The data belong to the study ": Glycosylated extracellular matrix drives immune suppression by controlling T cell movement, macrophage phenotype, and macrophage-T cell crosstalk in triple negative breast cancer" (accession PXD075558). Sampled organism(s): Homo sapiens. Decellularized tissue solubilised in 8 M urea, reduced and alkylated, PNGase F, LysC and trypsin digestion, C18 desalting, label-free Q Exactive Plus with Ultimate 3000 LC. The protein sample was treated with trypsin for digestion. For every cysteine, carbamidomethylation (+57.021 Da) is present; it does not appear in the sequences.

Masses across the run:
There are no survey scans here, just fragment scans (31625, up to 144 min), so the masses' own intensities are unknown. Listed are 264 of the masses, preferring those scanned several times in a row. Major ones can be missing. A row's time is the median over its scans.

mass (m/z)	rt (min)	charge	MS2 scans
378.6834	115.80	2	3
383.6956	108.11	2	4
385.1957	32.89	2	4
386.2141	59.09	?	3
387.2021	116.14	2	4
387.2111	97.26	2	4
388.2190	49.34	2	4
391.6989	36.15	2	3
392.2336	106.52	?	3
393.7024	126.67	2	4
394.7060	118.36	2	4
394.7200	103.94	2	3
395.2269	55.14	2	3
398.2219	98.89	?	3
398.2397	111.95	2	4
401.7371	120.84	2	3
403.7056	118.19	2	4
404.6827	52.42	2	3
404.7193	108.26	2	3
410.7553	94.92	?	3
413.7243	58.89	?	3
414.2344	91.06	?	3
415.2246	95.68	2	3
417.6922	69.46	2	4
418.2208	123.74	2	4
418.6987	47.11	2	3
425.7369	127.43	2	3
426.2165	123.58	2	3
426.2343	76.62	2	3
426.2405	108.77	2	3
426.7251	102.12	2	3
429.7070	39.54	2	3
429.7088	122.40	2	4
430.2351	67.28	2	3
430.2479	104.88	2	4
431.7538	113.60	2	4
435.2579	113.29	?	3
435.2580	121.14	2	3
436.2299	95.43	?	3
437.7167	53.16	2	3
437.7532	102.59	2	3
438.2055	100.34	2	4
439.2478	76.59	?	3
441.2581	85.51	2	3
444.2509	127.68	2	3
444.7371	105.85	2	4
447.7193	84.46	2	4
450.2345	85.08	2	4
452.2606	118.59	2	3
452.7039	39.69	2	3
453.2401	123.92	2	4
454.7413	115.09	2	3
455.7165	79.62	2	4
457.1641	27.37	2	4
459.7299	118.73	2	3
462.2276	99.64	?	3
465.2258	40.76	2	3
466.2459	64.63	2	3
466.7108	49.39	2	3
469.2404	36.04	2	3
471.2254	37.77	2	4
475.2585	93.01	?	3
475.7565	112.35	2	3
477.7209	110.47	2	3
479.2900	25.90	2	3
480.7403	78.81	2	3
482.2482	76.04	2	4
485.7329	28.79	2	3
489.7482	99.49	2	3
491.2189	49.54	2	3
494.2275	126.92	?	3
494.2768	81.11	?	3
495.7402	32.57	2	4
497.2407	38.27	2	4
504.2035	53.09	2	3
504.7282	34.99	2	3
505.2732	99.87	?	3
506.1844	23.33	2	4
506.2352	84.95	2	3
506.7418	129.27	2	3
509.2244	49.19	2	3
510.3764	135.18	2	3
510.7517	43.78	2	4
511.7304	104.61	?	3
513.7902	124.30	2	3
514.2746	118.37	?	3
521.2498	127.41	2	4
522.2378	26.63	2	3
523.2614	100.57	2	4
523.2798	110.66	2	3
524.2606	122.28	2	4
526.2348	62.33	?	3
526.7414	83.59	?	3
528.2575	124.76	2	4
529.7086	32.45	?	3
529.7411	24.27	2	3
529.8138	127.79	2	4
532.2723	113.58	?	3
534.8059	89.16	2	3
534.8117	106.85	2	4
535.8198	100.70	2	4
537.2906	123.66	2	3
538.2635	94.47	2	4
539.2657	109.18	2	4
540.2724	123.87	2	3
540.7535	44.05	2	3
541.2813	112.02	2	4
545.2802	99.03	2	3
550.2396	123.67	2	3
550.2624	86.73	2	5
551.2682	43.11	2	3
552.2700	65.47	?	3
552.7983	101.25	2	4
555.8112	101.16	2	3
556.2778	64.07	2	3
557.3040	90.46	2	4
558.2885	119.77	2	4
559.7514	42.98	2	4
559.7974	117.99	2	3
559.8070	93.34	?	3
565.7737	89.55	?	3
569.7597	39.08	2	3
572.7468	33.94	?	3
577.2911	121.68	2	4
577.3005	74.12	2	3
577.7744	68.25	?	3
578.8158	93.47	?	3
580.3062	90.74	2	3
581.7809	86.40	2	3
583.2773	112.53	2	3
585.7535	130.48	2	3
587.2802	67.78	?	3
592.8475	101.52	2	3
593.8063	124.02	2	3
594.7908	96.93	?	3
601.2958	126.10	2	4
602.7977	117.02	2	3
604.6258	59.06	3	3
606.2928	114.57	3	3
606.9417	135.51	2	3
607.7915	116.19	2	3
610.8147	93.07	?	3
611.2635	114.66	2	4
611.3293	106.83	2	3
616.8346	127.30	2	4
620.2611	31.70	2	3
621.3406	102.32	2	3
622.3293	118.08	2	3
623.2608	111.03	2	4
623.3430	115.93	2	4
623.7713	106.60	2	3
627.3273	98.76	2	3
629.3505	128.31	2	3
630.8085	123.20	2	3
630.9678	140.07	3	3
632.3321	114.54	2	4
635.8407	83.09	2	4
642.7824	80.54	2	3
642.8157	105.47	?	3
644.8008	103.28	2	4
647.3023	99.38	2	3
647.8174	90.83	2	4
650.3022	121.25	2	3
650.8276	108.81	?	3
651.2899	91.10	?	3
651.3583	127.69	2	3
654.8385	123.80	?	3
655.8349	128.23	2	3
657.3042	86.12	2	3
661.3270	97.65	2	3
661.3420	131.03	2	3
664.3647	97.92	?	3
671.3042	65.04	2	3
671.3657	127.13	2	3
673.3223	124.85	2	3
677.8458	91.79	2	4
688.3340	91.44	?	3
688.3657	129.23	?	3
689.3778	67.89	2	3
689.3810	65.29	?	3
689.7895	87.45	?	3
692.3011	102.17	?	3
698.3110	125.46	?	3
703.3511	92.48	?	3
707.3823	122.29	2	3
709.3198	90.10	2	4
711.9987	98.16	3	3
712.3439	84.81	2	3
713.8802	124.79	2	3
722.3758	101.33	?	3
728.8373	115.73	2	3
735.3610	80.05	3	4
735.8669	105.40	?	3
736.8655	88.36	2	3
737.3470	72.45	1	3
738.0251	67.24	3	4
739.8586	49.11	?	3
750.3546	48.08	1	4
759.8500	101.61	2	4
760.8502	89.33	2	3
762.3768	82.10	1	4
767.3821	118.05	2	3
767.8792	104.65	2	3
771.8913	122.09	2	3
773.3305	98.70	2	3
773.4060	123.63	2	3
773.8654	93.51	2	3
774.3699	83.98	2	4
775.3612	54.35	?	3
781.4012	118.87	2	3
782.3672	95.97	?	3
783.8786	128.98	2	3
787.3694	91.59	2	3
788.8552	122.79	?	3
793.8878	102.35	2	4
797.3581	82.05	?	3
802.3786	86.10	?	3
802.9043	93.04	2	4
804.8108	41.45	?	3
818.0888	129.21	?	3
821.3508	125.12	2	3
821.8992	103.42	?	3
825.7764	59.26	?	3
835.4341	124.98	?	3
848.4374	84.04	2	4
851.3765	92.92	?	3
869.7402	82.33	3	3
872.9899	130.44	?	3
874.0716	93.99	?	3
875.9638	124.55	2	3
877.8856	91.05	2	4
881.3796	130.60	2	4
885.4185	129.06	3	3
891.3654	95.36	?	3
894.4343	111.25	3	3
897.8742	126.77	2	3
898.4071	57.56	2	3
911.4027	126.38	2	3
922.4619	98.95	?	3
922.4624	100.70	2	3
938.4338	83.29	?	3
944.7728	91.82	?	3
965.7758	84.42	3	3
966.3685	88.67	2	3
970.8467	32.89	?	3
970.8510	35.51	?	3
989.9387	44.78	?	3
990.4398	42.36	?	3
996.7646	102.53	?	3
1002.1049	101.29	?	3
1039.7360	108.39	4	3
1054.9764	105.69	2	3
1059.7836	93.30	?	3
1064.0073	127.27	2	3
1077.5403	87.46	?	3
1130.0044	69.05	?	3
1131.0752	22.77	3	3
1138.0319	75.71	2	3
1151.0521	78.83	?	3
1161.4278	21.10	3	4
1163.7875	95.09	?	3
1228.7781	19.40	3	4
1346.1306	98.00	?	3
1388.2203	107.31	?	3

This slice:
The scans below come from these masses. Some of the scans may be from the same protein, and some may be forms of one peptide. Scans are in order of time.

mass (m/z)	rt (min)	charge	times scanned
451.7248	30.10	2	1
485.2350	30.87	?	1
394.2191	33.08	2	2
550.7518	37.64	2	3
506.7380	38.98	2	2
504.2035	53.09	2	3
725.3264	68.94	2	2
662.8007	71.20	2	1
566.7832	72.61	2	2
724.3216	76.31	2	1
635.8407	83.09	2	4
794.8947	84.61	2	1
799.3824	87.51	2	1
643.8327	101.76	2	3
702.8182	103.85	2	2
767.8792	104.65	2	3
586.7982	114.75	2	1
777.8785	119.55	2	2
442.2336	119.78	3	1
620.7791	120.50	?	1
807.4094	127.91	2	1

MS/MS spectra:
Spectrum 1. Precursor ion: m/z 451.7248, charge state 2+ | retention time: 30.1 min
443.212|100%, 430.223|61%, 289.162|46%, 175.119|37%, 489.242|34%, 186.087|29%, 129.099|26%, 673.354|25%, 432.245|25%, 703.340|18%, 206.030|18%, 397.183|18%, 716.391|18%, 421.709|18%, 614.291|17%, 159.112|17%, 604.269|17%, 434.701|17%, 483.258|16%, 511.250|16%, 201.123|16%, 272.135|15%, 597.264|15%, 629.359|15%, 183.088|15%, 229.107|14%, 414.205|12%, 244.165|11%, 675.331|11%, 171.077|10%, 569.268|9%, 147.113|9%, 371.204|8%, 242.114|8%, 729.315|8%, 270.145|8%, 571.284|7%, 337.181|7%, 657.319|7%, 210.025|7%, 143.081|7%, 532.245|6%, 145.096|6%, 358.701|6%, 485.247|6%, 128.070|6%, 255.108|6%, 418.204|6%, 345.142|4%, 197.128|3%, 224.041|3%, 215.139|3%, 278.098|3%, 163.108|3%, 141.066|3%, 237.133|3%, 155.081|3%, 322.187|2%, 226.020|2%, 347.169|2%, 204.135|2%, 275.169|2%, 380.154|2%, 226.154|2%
Leading candidate: [Carbamyl]-RVDAENR
P(correct): 90%
Fragment assignments: parent-NH3++ = 443.21 | y2 = 289.16 | y1 = 175.12 | y4 = 489.24 | y6 = 703.34 | b3-NH3 = 397.18 | b5 = 614.29 | y5 = 604.27 | y2-NH3 = 272.14 | b5-NH3 = 597.26 | b3 = 414.21 | b4 = 485.25 | y3 = 418.20

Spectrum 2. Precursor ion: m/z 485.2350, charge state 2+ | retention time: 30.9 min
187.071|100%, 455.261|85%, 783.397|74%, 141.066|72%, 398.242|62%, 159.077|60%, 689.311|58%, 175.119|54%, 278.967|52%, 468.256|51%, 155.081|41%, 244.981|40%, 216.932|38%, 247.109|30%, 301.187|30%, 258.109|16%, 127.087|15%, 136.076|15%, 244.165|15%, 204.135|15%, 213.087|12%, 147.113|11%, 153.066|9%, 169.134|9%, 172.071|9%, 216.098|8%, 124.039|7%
Leading candidate: GEAGAEGPPGK
P(correct): 99%
Fragment assignments: b2 = 187.07 | y5 = 455.26 | y9 = 783.40 | y4 = 398.24 | a2 = 159.08 | GP internal = 155.08 | y3 = 301.19 | b3 = 258.11 | GP-CO internal = 127.09 | y2 = 204.14 | y1 = 147.11

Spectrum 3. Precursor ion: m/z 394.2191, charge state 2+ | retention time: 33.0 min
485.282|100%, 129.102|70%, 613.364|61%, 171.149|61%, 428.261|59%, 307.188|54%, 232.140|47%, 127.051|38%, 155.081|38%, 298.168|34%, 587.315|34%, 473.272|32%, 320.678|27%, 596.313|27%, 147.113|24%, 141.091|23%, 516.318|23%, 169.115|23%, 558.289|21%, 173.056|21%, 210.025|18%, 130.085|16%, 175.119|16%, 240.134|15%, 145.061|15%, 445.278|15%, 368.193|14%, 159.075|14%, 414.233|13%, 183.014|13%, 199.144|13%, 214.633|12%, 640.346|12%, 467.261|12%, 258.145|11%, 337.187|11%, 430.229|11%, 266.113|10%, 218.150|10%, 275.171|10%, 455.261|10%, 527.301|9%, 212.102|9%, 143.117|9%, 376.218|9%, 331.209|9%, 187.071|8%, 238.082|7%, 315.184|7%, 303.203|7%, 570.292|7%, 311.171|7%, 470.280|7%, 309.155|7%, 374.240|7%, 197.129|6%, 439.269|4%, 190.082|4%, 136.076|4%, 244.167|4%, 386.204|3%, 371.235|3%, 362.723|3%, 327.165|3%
Leading candidate: KTQDPAK
P(correct): 45%
Runners-up: anything else (55%)
Fragment assignments: y1-H2O = 129.10 | y1 = 147.11 | y5 = 558.29 | y1-NH3 = 130.09 | y4 = 430.23 | y2 = 218.15 | b5 = 570.29

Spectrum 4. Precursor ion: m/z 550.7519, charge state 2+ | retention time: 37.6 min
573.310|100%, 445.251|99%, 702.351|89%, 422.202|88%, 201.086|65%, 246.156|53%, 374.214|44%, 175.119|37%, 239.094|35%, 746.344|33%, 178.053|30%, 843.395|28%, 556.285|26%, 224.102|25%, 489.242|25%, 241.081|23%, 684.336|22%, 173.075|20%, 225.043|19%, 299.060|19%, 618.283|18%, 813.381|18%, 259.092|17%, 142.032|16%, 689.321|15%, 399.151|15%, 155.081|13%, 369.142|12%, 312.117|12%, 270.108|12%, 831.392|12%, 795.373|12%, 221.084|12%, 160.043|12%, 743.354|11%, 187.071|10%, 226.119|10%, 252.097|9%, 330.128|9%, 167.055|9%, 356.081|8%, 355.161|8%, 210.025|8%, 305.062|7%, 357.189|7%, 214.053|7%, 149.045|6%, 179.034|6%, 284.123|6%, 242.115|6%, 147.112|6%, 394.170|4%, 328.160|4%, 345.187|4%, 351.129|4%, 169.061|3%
Leading candidate: [Gln->pyro-Glu]-QSAEEQAQAR
P(correct): 99%
Fragment assignments: y5 = 573.31 | y4 = 445.25 | y6 = 702.35 | AE internal = 201.09 | y2 = 246.16 | y3 = 374.21 | y1 = 175.12 | y5-NH3 = 556.29 | EE-H2O internal = 241.08 | y6-H2O = 684.34 | y7-H2O = 813.38 | EE internal = 259.09 | b4 = 399.15 | AEE-H2O internal = 312.12 | b3 = 270.11 | y7 = 831.39 | b3-H2O = 252.10 | AEE internal = 330.13 | y3-NH3 = 357.19 | a3 = 242.12 | QAQ internal = 328.16

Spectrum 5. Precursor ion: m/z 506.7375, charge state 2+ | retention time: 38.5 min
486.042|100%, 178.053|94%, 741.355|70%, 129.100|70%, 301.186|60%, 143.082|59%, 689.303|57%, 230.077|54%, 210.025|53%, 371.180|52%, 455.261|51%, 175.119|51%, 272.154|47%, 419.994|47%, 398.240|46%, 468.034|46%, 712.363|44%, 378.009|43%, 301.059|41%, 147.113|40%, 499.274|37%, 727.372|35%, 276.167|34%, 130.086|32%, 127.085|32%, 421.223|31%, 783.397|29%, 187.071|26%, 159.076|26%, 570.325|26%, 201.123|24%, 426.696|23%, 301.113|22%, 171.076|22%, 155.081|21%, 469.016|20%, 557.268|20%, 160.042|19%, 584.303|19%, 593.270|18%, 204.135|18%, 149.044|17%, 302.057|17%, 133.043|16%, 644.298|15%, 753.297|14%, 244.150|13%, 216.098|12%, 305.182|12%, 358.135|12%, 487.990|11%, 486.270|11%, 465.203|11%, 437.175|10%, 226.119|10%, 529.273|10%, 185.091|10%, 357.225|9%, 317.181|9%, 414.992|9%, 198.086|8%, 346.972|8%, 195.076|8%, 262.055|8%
Compared with scan 2, this peptide measures about 43.00 Da heavier. Recurring here: that scan's y1, y2, y3, y4, y5 and y9. Shifted by that mass: that scan's b2 to 230.08, b3 to 301.11.
Leading candidate: [Carbamyl]-GEAGAEGPPGK
P(correct): 90%
Fragment assignments: y3 = 301.19 | b2 = 230.08 | y5 = 455.26 | y4 = 398.24 | y8 = 712.36 | y1 = 147.11 | y1-NH3 = 130.09 | y9 = 783.40 | b3 = 301.11 | y6 = 584.30 | y2 = 204.14 | b4 = 358.14

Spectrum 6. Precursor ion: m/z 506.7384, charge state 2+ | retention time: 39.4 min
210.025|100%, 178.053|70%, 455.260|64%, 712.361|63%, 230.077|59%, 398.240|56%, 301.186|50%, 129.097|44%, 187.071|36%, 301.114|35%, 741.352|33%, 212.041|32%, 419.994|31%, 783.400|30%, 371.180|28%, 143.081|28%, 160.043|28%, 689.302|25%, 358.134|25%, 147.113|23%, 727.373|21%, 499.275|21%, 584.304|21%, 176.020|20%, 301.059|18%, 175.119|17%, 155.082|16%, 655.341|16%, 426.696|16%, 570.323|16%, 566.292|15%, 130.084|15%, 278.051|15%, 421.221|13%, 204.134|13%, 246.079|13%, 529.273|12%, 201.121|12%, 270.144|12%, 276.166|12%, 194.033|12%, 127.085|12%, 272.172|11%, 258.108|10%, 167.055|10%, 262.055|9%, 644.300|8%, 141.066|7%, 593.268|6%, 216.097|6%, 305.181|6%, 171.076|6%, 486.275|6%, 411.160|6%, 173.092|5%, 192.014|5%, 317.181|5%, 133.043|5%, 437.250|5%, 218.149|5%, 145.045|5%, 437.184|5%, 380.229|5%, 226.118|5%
The same precursor as scan 5. Shared peaks include that scan's y1, y2, y3, y4, y5, y6, y8 and y9.
Leading candidate: [Carbamyl]-GEAGAEGPPGK
P(correct): 90%
Fragment assignments: y5 = 455.26 | y8 = 712.36 | b2 = 230.08 | y4 = 398.24 | y3 = 301.19 | b3 = 301.11 | y9 = 783.40 | b4 = 358.13 | y1 = 147.11 | y6 = 584.30 | y7 = 655.34 | y6-H2O = 566.29 | y1-NH3 = 130.08 | y2 = 204.13 | EAG internal = 258.11 | b5-H2O = 411.16 | y4-H2O = 380.23

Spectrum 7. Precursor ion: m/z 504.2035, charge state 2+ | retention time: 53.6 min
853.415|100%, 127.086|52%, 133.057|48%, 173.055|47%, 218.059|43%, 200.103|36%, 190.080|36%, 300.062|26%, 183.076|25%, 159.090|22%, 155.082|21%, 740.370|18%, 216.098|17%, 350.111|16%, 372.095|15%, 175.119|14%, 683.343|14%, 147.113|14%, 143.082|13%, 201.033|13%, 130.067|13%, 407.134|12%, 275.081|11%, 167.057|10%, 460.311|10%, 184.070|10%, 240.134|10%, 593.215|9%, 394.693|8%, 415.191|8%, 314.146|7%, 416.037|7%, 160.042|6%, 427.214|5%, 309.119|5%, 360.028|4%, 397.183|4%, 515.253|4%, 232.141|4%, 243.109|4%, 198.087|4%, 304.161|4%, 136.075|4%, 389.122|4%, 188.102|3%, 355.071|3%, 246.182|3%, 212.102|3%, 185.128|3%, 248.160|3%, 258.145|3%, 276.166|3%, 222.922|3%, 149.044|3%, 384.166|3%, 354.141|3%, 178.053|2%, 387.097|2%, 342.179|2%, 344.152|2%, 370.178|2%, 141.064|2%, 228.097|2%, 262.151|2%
Leading candidate: AQNTWGCGN
P(correct): 99%
Fragment assignments: y2-NH3 = 173.06 | b2 = 200.10 | y2 = 190.08 | b2-NH3 = 183.08 | immonium W = 159.09 | y3 = 350.11 | y4 = 407.13 | GCG internal = 275.08 | y5 = 593.22 | b4 = 415.19 | b3 = 314.15 | b4-H2O = 397.18 | y4-H2O = 389.12

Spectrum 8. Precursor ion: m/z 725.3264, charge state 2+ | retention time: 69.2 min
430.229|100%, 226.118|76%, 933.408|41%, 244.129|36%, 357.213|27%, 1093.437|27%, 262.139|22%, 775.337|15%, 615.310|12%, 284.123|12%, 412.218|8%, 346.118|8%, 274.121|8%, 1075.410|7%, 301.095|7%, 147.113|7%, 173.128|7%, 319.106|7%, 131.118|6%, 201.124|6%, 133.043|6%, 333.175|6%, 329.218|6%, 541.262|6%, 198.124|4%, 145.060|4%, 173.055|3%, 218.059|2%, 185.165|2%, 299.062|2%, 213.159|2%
Leading candidate: [Carbamyl]-TVLCGTCGQPADK
P(correct): 90%
Fragment assignments: y4 = 430.23 | b2-H2O = 226.12 | y9 = 933.41 | b2 = 244.13 | b3 = 357.21 | y10 = 1093.44 | y2 = 262.14 | y7 = 775.34 | y6 = 615.31 | PAD internal = 284.12 | y4-H2O = 412.22 | CGQ internal = 346.12 | LC internal = 274.12 | CGT-H2O internal = 301.10 | y1 = 147.11 | CGT internal = 319.11 | immonium C(cam) = 133.04 | y3 = 333.18 | a3 = 329.22 | y5-NH3 = 541.26 | b1 = 145.06 | CG internal = 218.06 | VL-CO internal = 185.17 | VL internal = 213.16

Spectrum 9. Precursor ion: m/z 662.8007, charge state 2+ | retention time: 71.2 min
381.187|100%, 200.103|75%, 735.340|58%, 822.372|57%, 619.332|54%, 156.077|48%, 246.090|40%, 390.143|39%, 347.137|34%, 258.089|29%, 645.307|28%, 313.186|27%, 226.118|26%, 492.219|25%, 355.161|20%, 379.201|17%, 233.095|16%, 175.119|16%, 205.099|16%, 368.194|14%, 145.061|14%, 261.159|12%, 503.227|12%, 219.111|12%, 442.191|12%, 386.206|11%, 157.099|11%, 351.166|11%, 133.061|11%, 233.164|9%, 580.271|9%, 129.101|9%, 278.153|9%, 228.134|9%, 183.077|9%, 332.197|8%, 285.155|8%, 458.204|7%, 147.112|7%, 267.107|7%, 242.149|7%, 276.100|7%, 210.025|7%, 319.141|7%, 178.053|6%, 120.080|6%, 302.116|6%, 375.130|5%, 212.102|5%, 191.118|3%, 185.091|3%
Leading candidate: [Carbamyl]-TMNISPEQPQH
P(correct): 90%
Fragment assignments: y3 = 381.19 | y6 = 735.34 | y7 = 822.37 | y1 = 156.08 | b3 = 390.14 | b2-H2O = 258.09 | y4-NH3 = 492.22 | PEQ internal = 355.16 | b1 = 145.06 | b4 = 503.23 | SPEQ internal = 442.19 | PEQPQ internal = 580.27 | y2-NH3 = 267.11 | b2 = 276.10

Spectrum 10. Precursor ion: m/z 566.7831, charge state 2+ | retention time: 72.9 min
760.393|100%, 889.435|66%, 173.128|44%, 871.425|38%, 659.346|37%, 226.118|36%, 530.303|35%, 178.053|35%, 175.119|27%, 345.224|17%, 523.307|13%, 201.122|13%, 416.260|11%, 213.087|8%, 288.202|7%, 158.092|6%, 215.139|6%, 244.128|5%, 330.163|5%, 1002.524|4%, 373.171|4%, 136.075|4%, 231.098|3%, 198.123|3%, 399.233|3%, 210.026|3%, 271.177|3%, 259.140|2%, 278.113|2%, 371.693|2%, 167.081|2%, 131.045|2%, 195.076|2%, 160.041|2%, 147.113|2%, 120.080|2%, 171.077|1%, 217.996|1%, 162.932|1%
Leading candidate: [Carbamyl]-SLETENAGLR
P(correct): 90%
Fragment assignments: y7 = 760.39 | y8 = 889.44 | y8-H2O = 871.43 | y6 = 659.35 | b2-H2O = 226.12 | y5 = 530.30 | y1 = 175.12 | y3 = 345.22 | y4 = 416.26 | ET-H2O internal = 213.09 | y2 = 288.20 | y1-NH3 = 158.09 | b2 = 244.13 | y9 = 1002.52 | b3 = 373.17 | ET internal = 231.10 | y4-NH3 = 399.23 | y2-NH3 = 271.18 | y7-H2O++ = 371.69 | b1 = 131.05

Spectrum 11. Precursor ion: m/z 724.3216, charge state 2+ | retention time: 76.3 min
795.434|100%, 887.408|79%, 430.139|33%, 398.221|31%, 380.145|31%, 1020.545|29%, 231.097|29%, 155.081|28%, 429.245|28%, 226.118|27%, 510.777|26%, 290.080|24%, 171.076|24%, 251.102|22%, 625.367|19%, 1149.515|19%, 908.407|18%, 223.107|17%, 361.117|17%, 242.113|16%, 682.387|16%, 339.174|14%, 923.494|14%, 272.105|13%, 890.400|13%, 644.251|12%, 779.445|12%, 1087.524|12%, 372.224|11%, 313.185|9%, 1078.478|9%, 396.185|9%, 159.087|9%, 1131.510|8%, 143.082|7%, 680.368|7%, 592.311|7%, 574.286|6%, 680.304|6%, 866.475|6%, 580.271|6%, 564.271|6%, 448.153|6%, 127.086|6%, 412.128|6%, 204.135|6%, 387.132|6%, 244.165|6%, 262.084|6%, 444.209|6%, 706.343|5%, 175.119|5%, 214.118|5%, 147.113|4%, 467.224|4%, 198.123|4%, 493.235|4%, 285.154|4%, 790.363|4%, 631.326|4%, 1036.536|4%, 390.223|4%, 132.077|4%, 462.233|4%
Leading candidate: [Carbamyl]-DMASLPSESNEPK
P(correct): 85%
Runners-up: anything else (15%)
Fragment assignments: y8 = 887.41 | b4-H2O = 430.14 | b2 = 290.08 | b3 = 361.12 | PSESNE internal = 644.25 | y10 = 1087.52 | y5 = 574.29 | b4 = 448.15 | y2 = 244.17 | a2 = 262.08 | y8++ = 444.21 | y1 = 147.11 | y7 = 790.36

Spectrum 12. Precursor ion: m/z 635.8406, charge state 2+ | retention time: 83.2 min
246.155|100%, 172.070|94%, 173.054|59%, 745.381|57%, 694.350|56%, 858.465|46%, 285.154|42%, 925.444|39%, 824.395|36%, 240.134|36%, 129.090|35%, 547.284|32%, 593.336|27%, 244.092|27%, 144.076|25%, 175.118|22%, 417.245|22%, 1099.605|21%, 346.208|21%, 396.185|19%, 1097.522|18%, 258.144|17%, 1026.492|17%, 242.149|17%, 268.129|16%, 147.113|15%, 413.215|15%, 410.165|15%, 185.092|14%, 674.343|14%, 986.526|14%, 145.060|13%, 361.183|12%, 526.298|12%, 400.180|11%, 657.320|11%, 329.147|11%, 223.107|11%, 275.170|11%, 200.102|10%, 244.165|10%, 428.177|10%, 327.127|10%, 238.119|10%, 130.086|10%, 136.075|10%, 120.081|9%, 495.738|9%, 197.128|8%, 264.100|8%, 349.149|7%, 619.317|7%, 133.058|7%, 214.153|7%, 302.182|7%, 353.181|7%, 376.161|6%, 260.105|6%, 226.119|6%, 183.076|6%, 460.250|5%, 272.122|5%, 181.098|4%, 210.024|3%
Leading candidate: [Carbamyl]-QLQLAQEAAQK
P(correct): 90%
Fragment assignments: b1 = 172.07 | y7 = 745.38 | y8 = 858.47 | b2 = 285.15 | a1 = 144.08 | y4 = 417.25 | y10 = 1099.61 | y3 = 346.21 | b3-NH3 = 396.19 | y2-NH3 = 258.14 | b2-NH3 = 268.13 | y1 = 147.11 | b3 = 413.22 | y6 = 674.34 | y9 = 986.53 | b4 = 526.30 | AQEA internal = 400.18 | y6-NH3 = 657.32 | AQE internal = 329.15 | y2 = 275.17 | y1-NH3 = 130.09 | EAA internal = 272.12

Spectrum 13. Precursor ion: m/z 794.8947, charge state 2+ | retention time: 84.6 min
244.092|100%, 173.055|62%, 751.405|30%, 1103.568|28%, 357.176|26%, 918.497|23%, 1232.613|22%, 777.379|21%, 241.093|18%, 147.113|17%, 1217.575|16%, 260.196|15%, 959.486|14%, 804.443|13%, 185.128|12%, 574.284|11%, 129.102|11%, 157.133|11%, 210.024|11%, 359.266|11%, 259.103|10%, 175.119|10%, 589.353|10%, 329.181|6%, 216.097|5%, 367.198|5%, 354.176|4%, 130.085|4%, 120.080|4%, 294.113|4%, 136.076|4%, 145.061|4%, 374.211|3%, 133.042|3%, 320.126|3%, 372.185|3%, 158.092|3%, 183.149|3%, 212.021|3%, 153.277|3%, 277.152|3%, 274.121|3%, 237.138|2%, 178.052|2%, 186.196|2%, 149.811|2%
Leading candidate: [Carbamyl]-EALENANTNTEVLK
P(correct): 90%
Fragment assignments: b2 = 244.09 | b1 = 173.06 | y10 = 1103.57 | b3 = 357.18 | y8 = 918.50 | y11 = 1232.61 | y1 = 147.11 | y2 = 260.20 | y7 = 804.44 | AL internal = 185.13 | y1-H2O = 129.10 | AL-CO internal = 157.13 | y3 = 359.27 | y5 = 589.35 | a3 = 329.18 | a2 = 216.10 | y1-NH3 = 130.09 | a1 = 145.06

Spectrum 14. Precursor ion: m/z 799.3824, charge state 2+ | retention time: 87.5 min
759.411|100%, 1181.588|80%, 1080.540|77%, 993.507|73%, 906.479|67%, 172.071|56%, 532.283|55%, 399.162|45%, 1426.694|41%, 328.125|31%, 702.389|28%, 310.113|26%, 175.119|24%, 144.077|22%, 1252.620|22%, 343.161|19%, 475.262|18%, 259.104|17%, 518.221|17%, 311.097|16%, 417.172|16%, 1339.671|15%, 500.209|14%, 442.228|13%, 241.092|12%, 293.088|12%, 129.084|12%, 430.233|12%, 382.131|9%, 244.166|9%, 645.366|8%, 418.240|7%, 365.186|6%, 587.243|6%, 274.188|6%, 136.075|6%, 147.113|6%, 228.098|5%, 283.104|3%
Leading candidate: [Carbamyl]-QSSATSSFGGLGGGSVR
P(correct): 90%
Fragment assignments: y9 = 759.41 | y13 = 1181.59 | y12 = 1080.54 | y11 = 993.51 | y10 = 906.48 | b1 = 172.07 | y6 = 532.28 | b4-H2O = 399.16 | y16 = 1426.69 | b3-H2O = 328.13 | y8 = 702.39 | y1 = 175.12 | a1 = 144.08 | y14 = 1252.62 | y5 = 475.26 | b2 = 259.10 | b5 = 518.22 | b4 = 417.17 | y15 = 1339.67 | b5-H2O = 500.21 | b2-H2O = 241.09 | y7 = 645.37 | y4 = 418.24 | b6-H2O = 587.24 | y2 = 274.19

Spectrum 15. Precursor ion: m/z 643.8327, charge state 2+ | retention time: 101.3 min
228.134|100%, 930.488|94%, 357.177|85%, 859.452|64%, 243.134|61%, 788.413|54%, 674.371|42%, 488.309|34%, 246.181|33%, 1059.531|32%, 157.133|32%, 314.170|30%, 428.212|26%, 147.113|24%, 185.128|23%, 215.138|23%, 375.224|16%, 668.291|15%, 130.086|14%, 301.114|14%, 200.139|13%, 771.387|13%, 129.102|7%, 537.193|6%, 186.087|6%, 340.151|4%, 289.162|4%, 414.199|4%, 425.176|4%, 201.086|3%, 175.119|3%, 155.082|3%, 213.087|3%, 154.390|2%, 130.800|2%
Leading candidate: [Carbamyl]-ALEAANGELEVK
P(correct): 85%
Runners-up: anything else (15%)
Fragment assignments: b2 = 228.13 | y9 = 930.49 | b3 = 357.18 | y8 = 859.45 | LE internal = 243.13 | y7 = 788.41 | y6 = 674.37 | y4 = 488.31 | y2 = 246.18 | y10 = 1059.53 | LEA internal = 314.17 | b4 = 428.21 | y1 = 147.11 | LE-CO internal = 215.14 | y3 = 375.22 | y1-NH3 = 130.09 | NGE internal = 301.11 | a2 = 200.14 | y7-NH3 = 771.39 | y1-H2O = 129.10 | AN internal = 186.09 | NGEL internal = 414.20 | EA internal = 201.09

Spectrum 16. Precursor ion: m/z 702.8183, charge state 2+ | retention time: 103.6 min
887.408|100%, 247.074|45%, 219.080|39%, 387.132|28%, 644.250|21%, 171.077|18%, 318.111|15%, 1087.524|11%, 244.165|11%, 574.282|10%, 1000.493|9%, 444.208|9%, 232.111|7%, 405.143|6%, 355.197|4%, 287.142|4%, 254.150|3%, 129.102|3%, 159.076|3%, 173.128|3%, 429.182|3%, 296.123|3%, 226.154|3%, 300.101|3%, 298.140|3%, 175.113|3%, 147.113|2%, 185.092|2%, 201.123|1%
Relative to scan 11, the neutral mass is about 43.01 Da lighter. The peaks in common include that scan's y1, y2, y5, y8, y8++ and y10. Shifted by that mass: scan 11's b2 to 247.07, b3 to 318.11, b4 to 405.14.
Leading candidate: DMASLPSESNEPK
P(correct): 99%
Fragment assignments: y8 = 887.41 | b2 = 247.07 | a2 = 219.08 | b4-H2O = 387.13 | PSESNE internal = 644.25 | b3 = 318.11 | y10 = 1087.52 | y2 = 244.17 | y5 = 574.28 | y9 = 1000.49 | y8++ = 444.21 | b4 = 405.14 | y3-H2O = 355.20 | y1-H2O = 129.10 | AS internal = 159.08 | SL-CO internal = 173.13 | y2-H2O = 226.15 | b3-H2O = 300.10 | y1 = 147.11 | PS internal = 185.09 | SL internal = 201.12

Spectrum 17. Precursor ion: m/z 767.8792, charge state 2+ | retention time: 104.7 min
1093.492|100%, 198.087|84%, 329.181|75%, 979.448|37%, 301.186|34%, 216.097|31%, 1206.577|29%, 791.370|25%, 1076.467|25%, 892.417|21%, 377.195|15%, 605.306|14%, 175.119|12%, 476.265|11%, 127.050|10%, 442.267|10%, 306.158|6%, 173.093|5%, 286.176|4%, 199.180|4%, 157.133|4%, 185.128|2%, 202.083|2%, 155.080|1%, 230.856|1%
Leading candidate: [Carbamyl]-TALINSTGEEVAMR
P(correct): 90%
Fragment assignments: y10 = 1093.49 | b2-H2O = 198.09 | b3 = 329.18 | y9 = 979.45 | a3 = 301.19 | b2 = 216.10 | y11 = 1206.58 | y7 = 791.37 | y10-NH3 = 1076.47 | y8 = 892.42 | y3 = 377.20 | y5 = 605.31 | y1 = 175.12 | y4 = 476.27 | b4 = 442.27 | y2 = 306.16 | AL-CO internal = 157.13 | AL internal = 185.13 | NS internal = 202.08

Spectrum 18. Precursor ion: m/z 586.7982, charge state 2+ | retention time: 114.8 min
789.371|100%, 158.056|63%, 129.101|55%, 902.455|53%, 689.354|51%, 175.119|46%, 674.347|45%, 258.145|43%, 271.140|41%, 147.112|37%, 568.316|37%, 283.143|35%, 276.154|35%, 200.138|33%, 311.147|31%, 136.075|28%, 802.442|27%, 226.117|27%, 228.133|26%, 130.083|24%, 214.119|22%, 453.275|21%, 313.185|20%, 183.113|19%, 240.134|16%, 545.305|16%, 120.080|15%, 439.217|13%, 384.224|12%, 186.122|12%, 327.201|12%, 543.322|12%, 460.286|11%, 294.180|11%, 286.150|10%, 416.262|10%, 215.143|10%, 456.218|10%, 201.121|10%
Leading candidate: [Carbamyl]-NLLDEELQR
P(correct): 90%
Fragment assignments: y6 = 789.37 | b1 = 158.06 | y7 = 902.46 | y1 = 175.12 | y5 = 674.35 | b2 = 271.14 | y4 = 545.31 | b3 = 384.22 | y2-NH3 = 286.15 | y3 = 416.26

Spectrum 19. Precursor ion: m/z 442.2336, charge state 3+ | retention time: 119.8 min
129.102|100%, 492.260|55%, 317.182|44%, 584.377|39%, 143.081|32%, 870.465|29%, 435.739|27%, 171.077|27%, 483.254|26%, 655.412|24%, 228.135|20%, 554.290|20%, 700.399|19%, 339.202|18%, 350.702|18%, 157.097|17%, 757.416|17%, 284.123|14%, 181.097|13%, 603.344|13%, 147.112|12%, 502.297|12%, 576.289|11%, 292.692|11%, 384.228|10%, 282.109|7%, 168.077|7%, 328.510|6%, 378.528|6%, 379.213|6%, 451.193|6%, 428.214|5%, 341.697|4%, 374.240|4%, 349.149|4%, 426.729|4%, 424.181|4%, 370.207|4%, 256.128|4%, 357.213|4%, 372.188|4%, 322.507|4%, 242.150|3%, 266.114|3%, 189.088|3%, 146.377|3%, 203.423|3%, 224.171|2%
Leading candidate: GVQGP[Oxidation]P[Oxidation]GPTGKP[Oxidation]GK
P(correct): 75%
Runners-up: anything else (25%)
Fragment assignments: a2 = 129.10 | y10++ = 492.26 | y3 = 317.18 | GP[Oxidation]-CO internal = 143.08 | y9 = 870.47 | y9++ = 435.74 | GP[Oxidation] internal = 171.08 | y10-H2O++ = 483.25 | VQ internal = 228.14 | P[Oxidation]GPTGK internal = 554.29 | y7 = 700.40 | y7++ = 350.70 | b2 = 157.10 | y8 = 757.42 | GP[Oxidation]P[Oxidation] internal = 284.12 | y6 = 603.34 | y1 = 147.11 | y5 = 502.30 | y12-NH3++ = 576.29 | y8++ = 379.21 | y7-H2O++ = 341.70 | y9-H2O++ = 426.73 | y8-H2O++ = 370.21 | GPT internal = 256.13 | KP[Oxidation] internal = 242.15

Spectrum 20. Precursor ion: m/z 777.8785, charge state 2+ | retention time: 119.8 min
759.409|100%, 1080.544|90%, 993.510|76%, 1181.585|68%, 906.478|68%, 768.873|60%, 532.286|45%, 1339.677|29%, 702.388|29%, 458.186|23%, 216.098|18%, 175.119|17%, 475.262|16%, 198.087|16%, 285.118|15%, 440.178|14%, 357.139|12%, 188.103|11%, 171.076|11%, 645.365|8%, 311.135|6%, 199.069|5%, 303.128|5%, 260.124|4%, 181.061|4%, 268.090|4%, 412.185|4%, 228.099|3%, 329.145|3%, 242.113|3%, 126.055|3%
Compared with scan 14, this peptide measures about 43.01 Da lighter. The peaks in common include that scan's y6, y7, y8, y9, y10, y11, y12 and y13. Shifted by that mass: scan 14's b2 to 216.10.
Leading candidate: QSSATSSFGGLGGGSVR
P(correct): 99%
Fragment assignments: y9 = 759.41 | y12 = 1080.54 | y11 = 993.51 | y13 = 1181.59 | y10 = 906.48 | parent-H2O++ = 768.87 | y6 = 532.29 | y8 = 702.39 | b5-NH3 = 458.19 | b2 = 216.10 | y1 = 175.12 | y5 = 475.26 | b2-H2O = 198.09 | b3-H2O = 285.12 | b4-NH3 = 357.14 | a2 = 188.10 | y7 = 645.37 | b2-NH3 = 199.07 | b3 = 303.13 | SAT internal = 260.12 | SAT-H2O internal = 242.11

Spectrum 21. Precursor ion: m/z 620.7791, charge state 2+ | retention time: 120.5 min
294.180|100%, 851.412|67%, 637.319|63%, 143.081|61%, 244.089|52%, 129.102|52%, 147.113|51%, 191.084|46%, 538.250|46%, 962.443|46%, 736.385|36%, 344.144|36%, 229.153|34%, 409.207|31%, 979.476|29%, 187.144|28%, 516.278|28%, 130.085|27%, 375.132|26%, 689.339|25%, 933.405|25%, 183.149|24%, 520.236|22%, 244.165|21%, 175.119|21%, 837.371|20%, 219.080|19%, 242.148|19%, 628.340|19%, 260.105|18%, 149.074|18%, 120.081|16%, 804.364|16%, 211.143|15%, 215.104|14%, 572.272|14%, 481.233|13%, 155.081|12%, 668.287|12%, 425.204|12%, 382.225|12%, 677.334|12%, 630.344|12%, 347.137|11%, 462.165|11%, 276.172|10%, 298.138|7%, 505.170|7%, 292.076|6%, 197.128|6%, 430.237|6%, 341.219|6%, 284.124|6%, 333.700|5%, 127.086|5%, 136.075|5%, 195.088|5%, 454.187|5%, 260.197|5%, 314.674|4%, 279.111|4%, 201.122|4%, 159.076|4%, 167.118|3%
Leading candidate: NM[Oxidation]QDVVEDFK
P(correct): 99%
Fragment assignments: y2 = 294.18 | y7 = 851.41 | y5 = 637.32 | y1-H2O = 129.10 | y1 = 147.11 | y4 = 538.25 | y8-NH3 = 962.44 | y6 = 736.39 | VED internal = 344.14 | y3 = 409.21 | y8 = 979.48 | y1-NH3 = 130.09 | y4-H2O = 520.24 | immonium F = 120.08 | y8-H2O++ = 481.23 | y2-H2O = 276.17 | b4 = 505.17

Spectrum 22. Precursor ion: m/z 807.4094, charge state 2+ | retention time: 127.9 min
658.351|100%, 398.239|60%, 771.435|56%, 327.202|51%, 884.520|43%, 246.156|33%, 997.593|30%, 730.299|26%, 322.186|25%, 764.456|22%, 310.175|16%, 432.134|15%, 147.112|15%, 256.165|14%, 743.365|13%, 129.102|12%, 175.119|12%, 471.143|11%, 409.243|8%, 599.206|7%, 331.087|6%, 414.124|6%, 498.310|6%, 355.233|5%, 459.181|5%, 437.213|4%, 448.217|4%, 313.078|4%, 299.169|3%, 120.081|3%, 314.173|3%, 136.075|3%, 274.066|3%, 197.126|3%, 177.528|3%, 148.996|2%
Leading candidate: [Carbamyl]-DDGTGQLLLPLSDAR
P(correct): 85%
Runners-up: anything else (15%)
Fragment assignments: y6 = 658.35 | y7 = 771.44 | y8 = 884.52 | y2 = 246.16 | b7 = 730.30 | b4 = 432.13 | y1 = 175.12 | b5-H2O = 471.14 | b6-H2O = 599.21 | b3 = 331.09 | b4-H2O = 414.12 | QLL internal = 355.23 | y4 = 448.22 | b3-H2O = 313.08 | GQL internal = 299.17 | b2 = 274.07

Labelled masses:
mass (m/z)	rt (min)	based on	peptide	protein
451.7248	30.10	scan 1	[Carbamyl]-RVDAENR	LMNA
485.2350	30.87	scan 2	GEAGAEGPPGK	COL11A1
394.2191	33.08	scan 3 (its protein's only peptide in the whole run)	KTQDPAK (only a guess)	ASS1, if the peptide is right (rests on one peptide)
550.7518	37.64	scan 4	[Gln->pyro-Glu]-QSAEEQAQAR	PLEC
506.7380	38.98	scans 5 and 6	[Carbamyl]-GEAGAEGPPGK	COL11A1
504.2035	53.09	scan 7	AQNTWGCGN	LMNA
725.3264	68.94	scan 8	[Carbamyl]-TVLCGTCGQPADK	LMNA
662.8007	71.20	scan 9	[Carbamyl]-TMNISPEQPQH	SEC23IP
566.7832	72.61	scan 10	[Carbamyl]-SLETENAGLR	LMNA
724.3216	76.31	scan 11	[Carbamyl]-DMASLPSESNEPK	SEC23IP
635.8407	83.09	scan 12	[Carbamyl]-QLQLAQEAAQK	PLEC
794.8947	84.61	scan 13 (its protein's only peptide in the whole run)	[Carbamyl]-EALENANTNTEVLK	CHMP4B (rests on one peptide)
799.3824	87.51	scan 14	[Carbamyl]-QSSATSSFGGLGGGSVR	KRT19 (or a close relative)
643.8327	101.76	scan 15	[Carbamyl]-ALEAANGELEVK	KRT19 (or a close relative)
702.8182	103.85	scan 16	DMASLPSESNEPK	SEC23IP
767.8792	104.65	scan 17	[Carbamyl]-TALINSTGEEVAMR	LMNA
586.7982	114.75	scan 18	[Carbamyl]-NLLDEELQR	PLEC
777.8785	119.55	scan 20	QSSATSSFGGLGGGSVR	KRT19 (or a close relative)
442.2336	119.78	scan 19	GVQGP[Oxidation]P[Oxidation]GPTGKP[Oxidation]GK (uncertain)	COL11A1, if the peptide is right
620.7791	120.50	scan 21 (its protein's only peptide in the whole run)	NM[Oxidation]QDVVEDFK	KRT75 (or a close relative), a contaminant (rests on one peptide)
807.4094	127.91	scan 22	[Carbamyl]-DDGTGQLLLPLSDAR	PLEC

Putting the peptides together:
- Scans 1, 7, 8, 10 and 17: 5 peptides of Prelamin-A/C (LMNA, P02545). These scans cover residues 51-60, 190-196, 516-524, 528-541 and 585-597 of its 664 residues.
- Scans 4, 12, 18 and 22: 4 peptides of Plectin (PLEC, Q15149). These scans cover residues 2172-2182, 2256-2265, 2340-2348 and 4004-4018 of its 4684 residues.
- Scans 9, 11 and 16: 2 peptides of SEC23-interacting protein (SEC23IP, Q9Y6Y8). These scans cover residues 734-746 and 990-1000 of its 1000 residues.
- Scans 14, 15 and 20: 2 peptides of Keratin, type I cytoskeletal 19 (KRT19, P08727). These scans cover residues 8-24 and 100-111 of its 400 residues.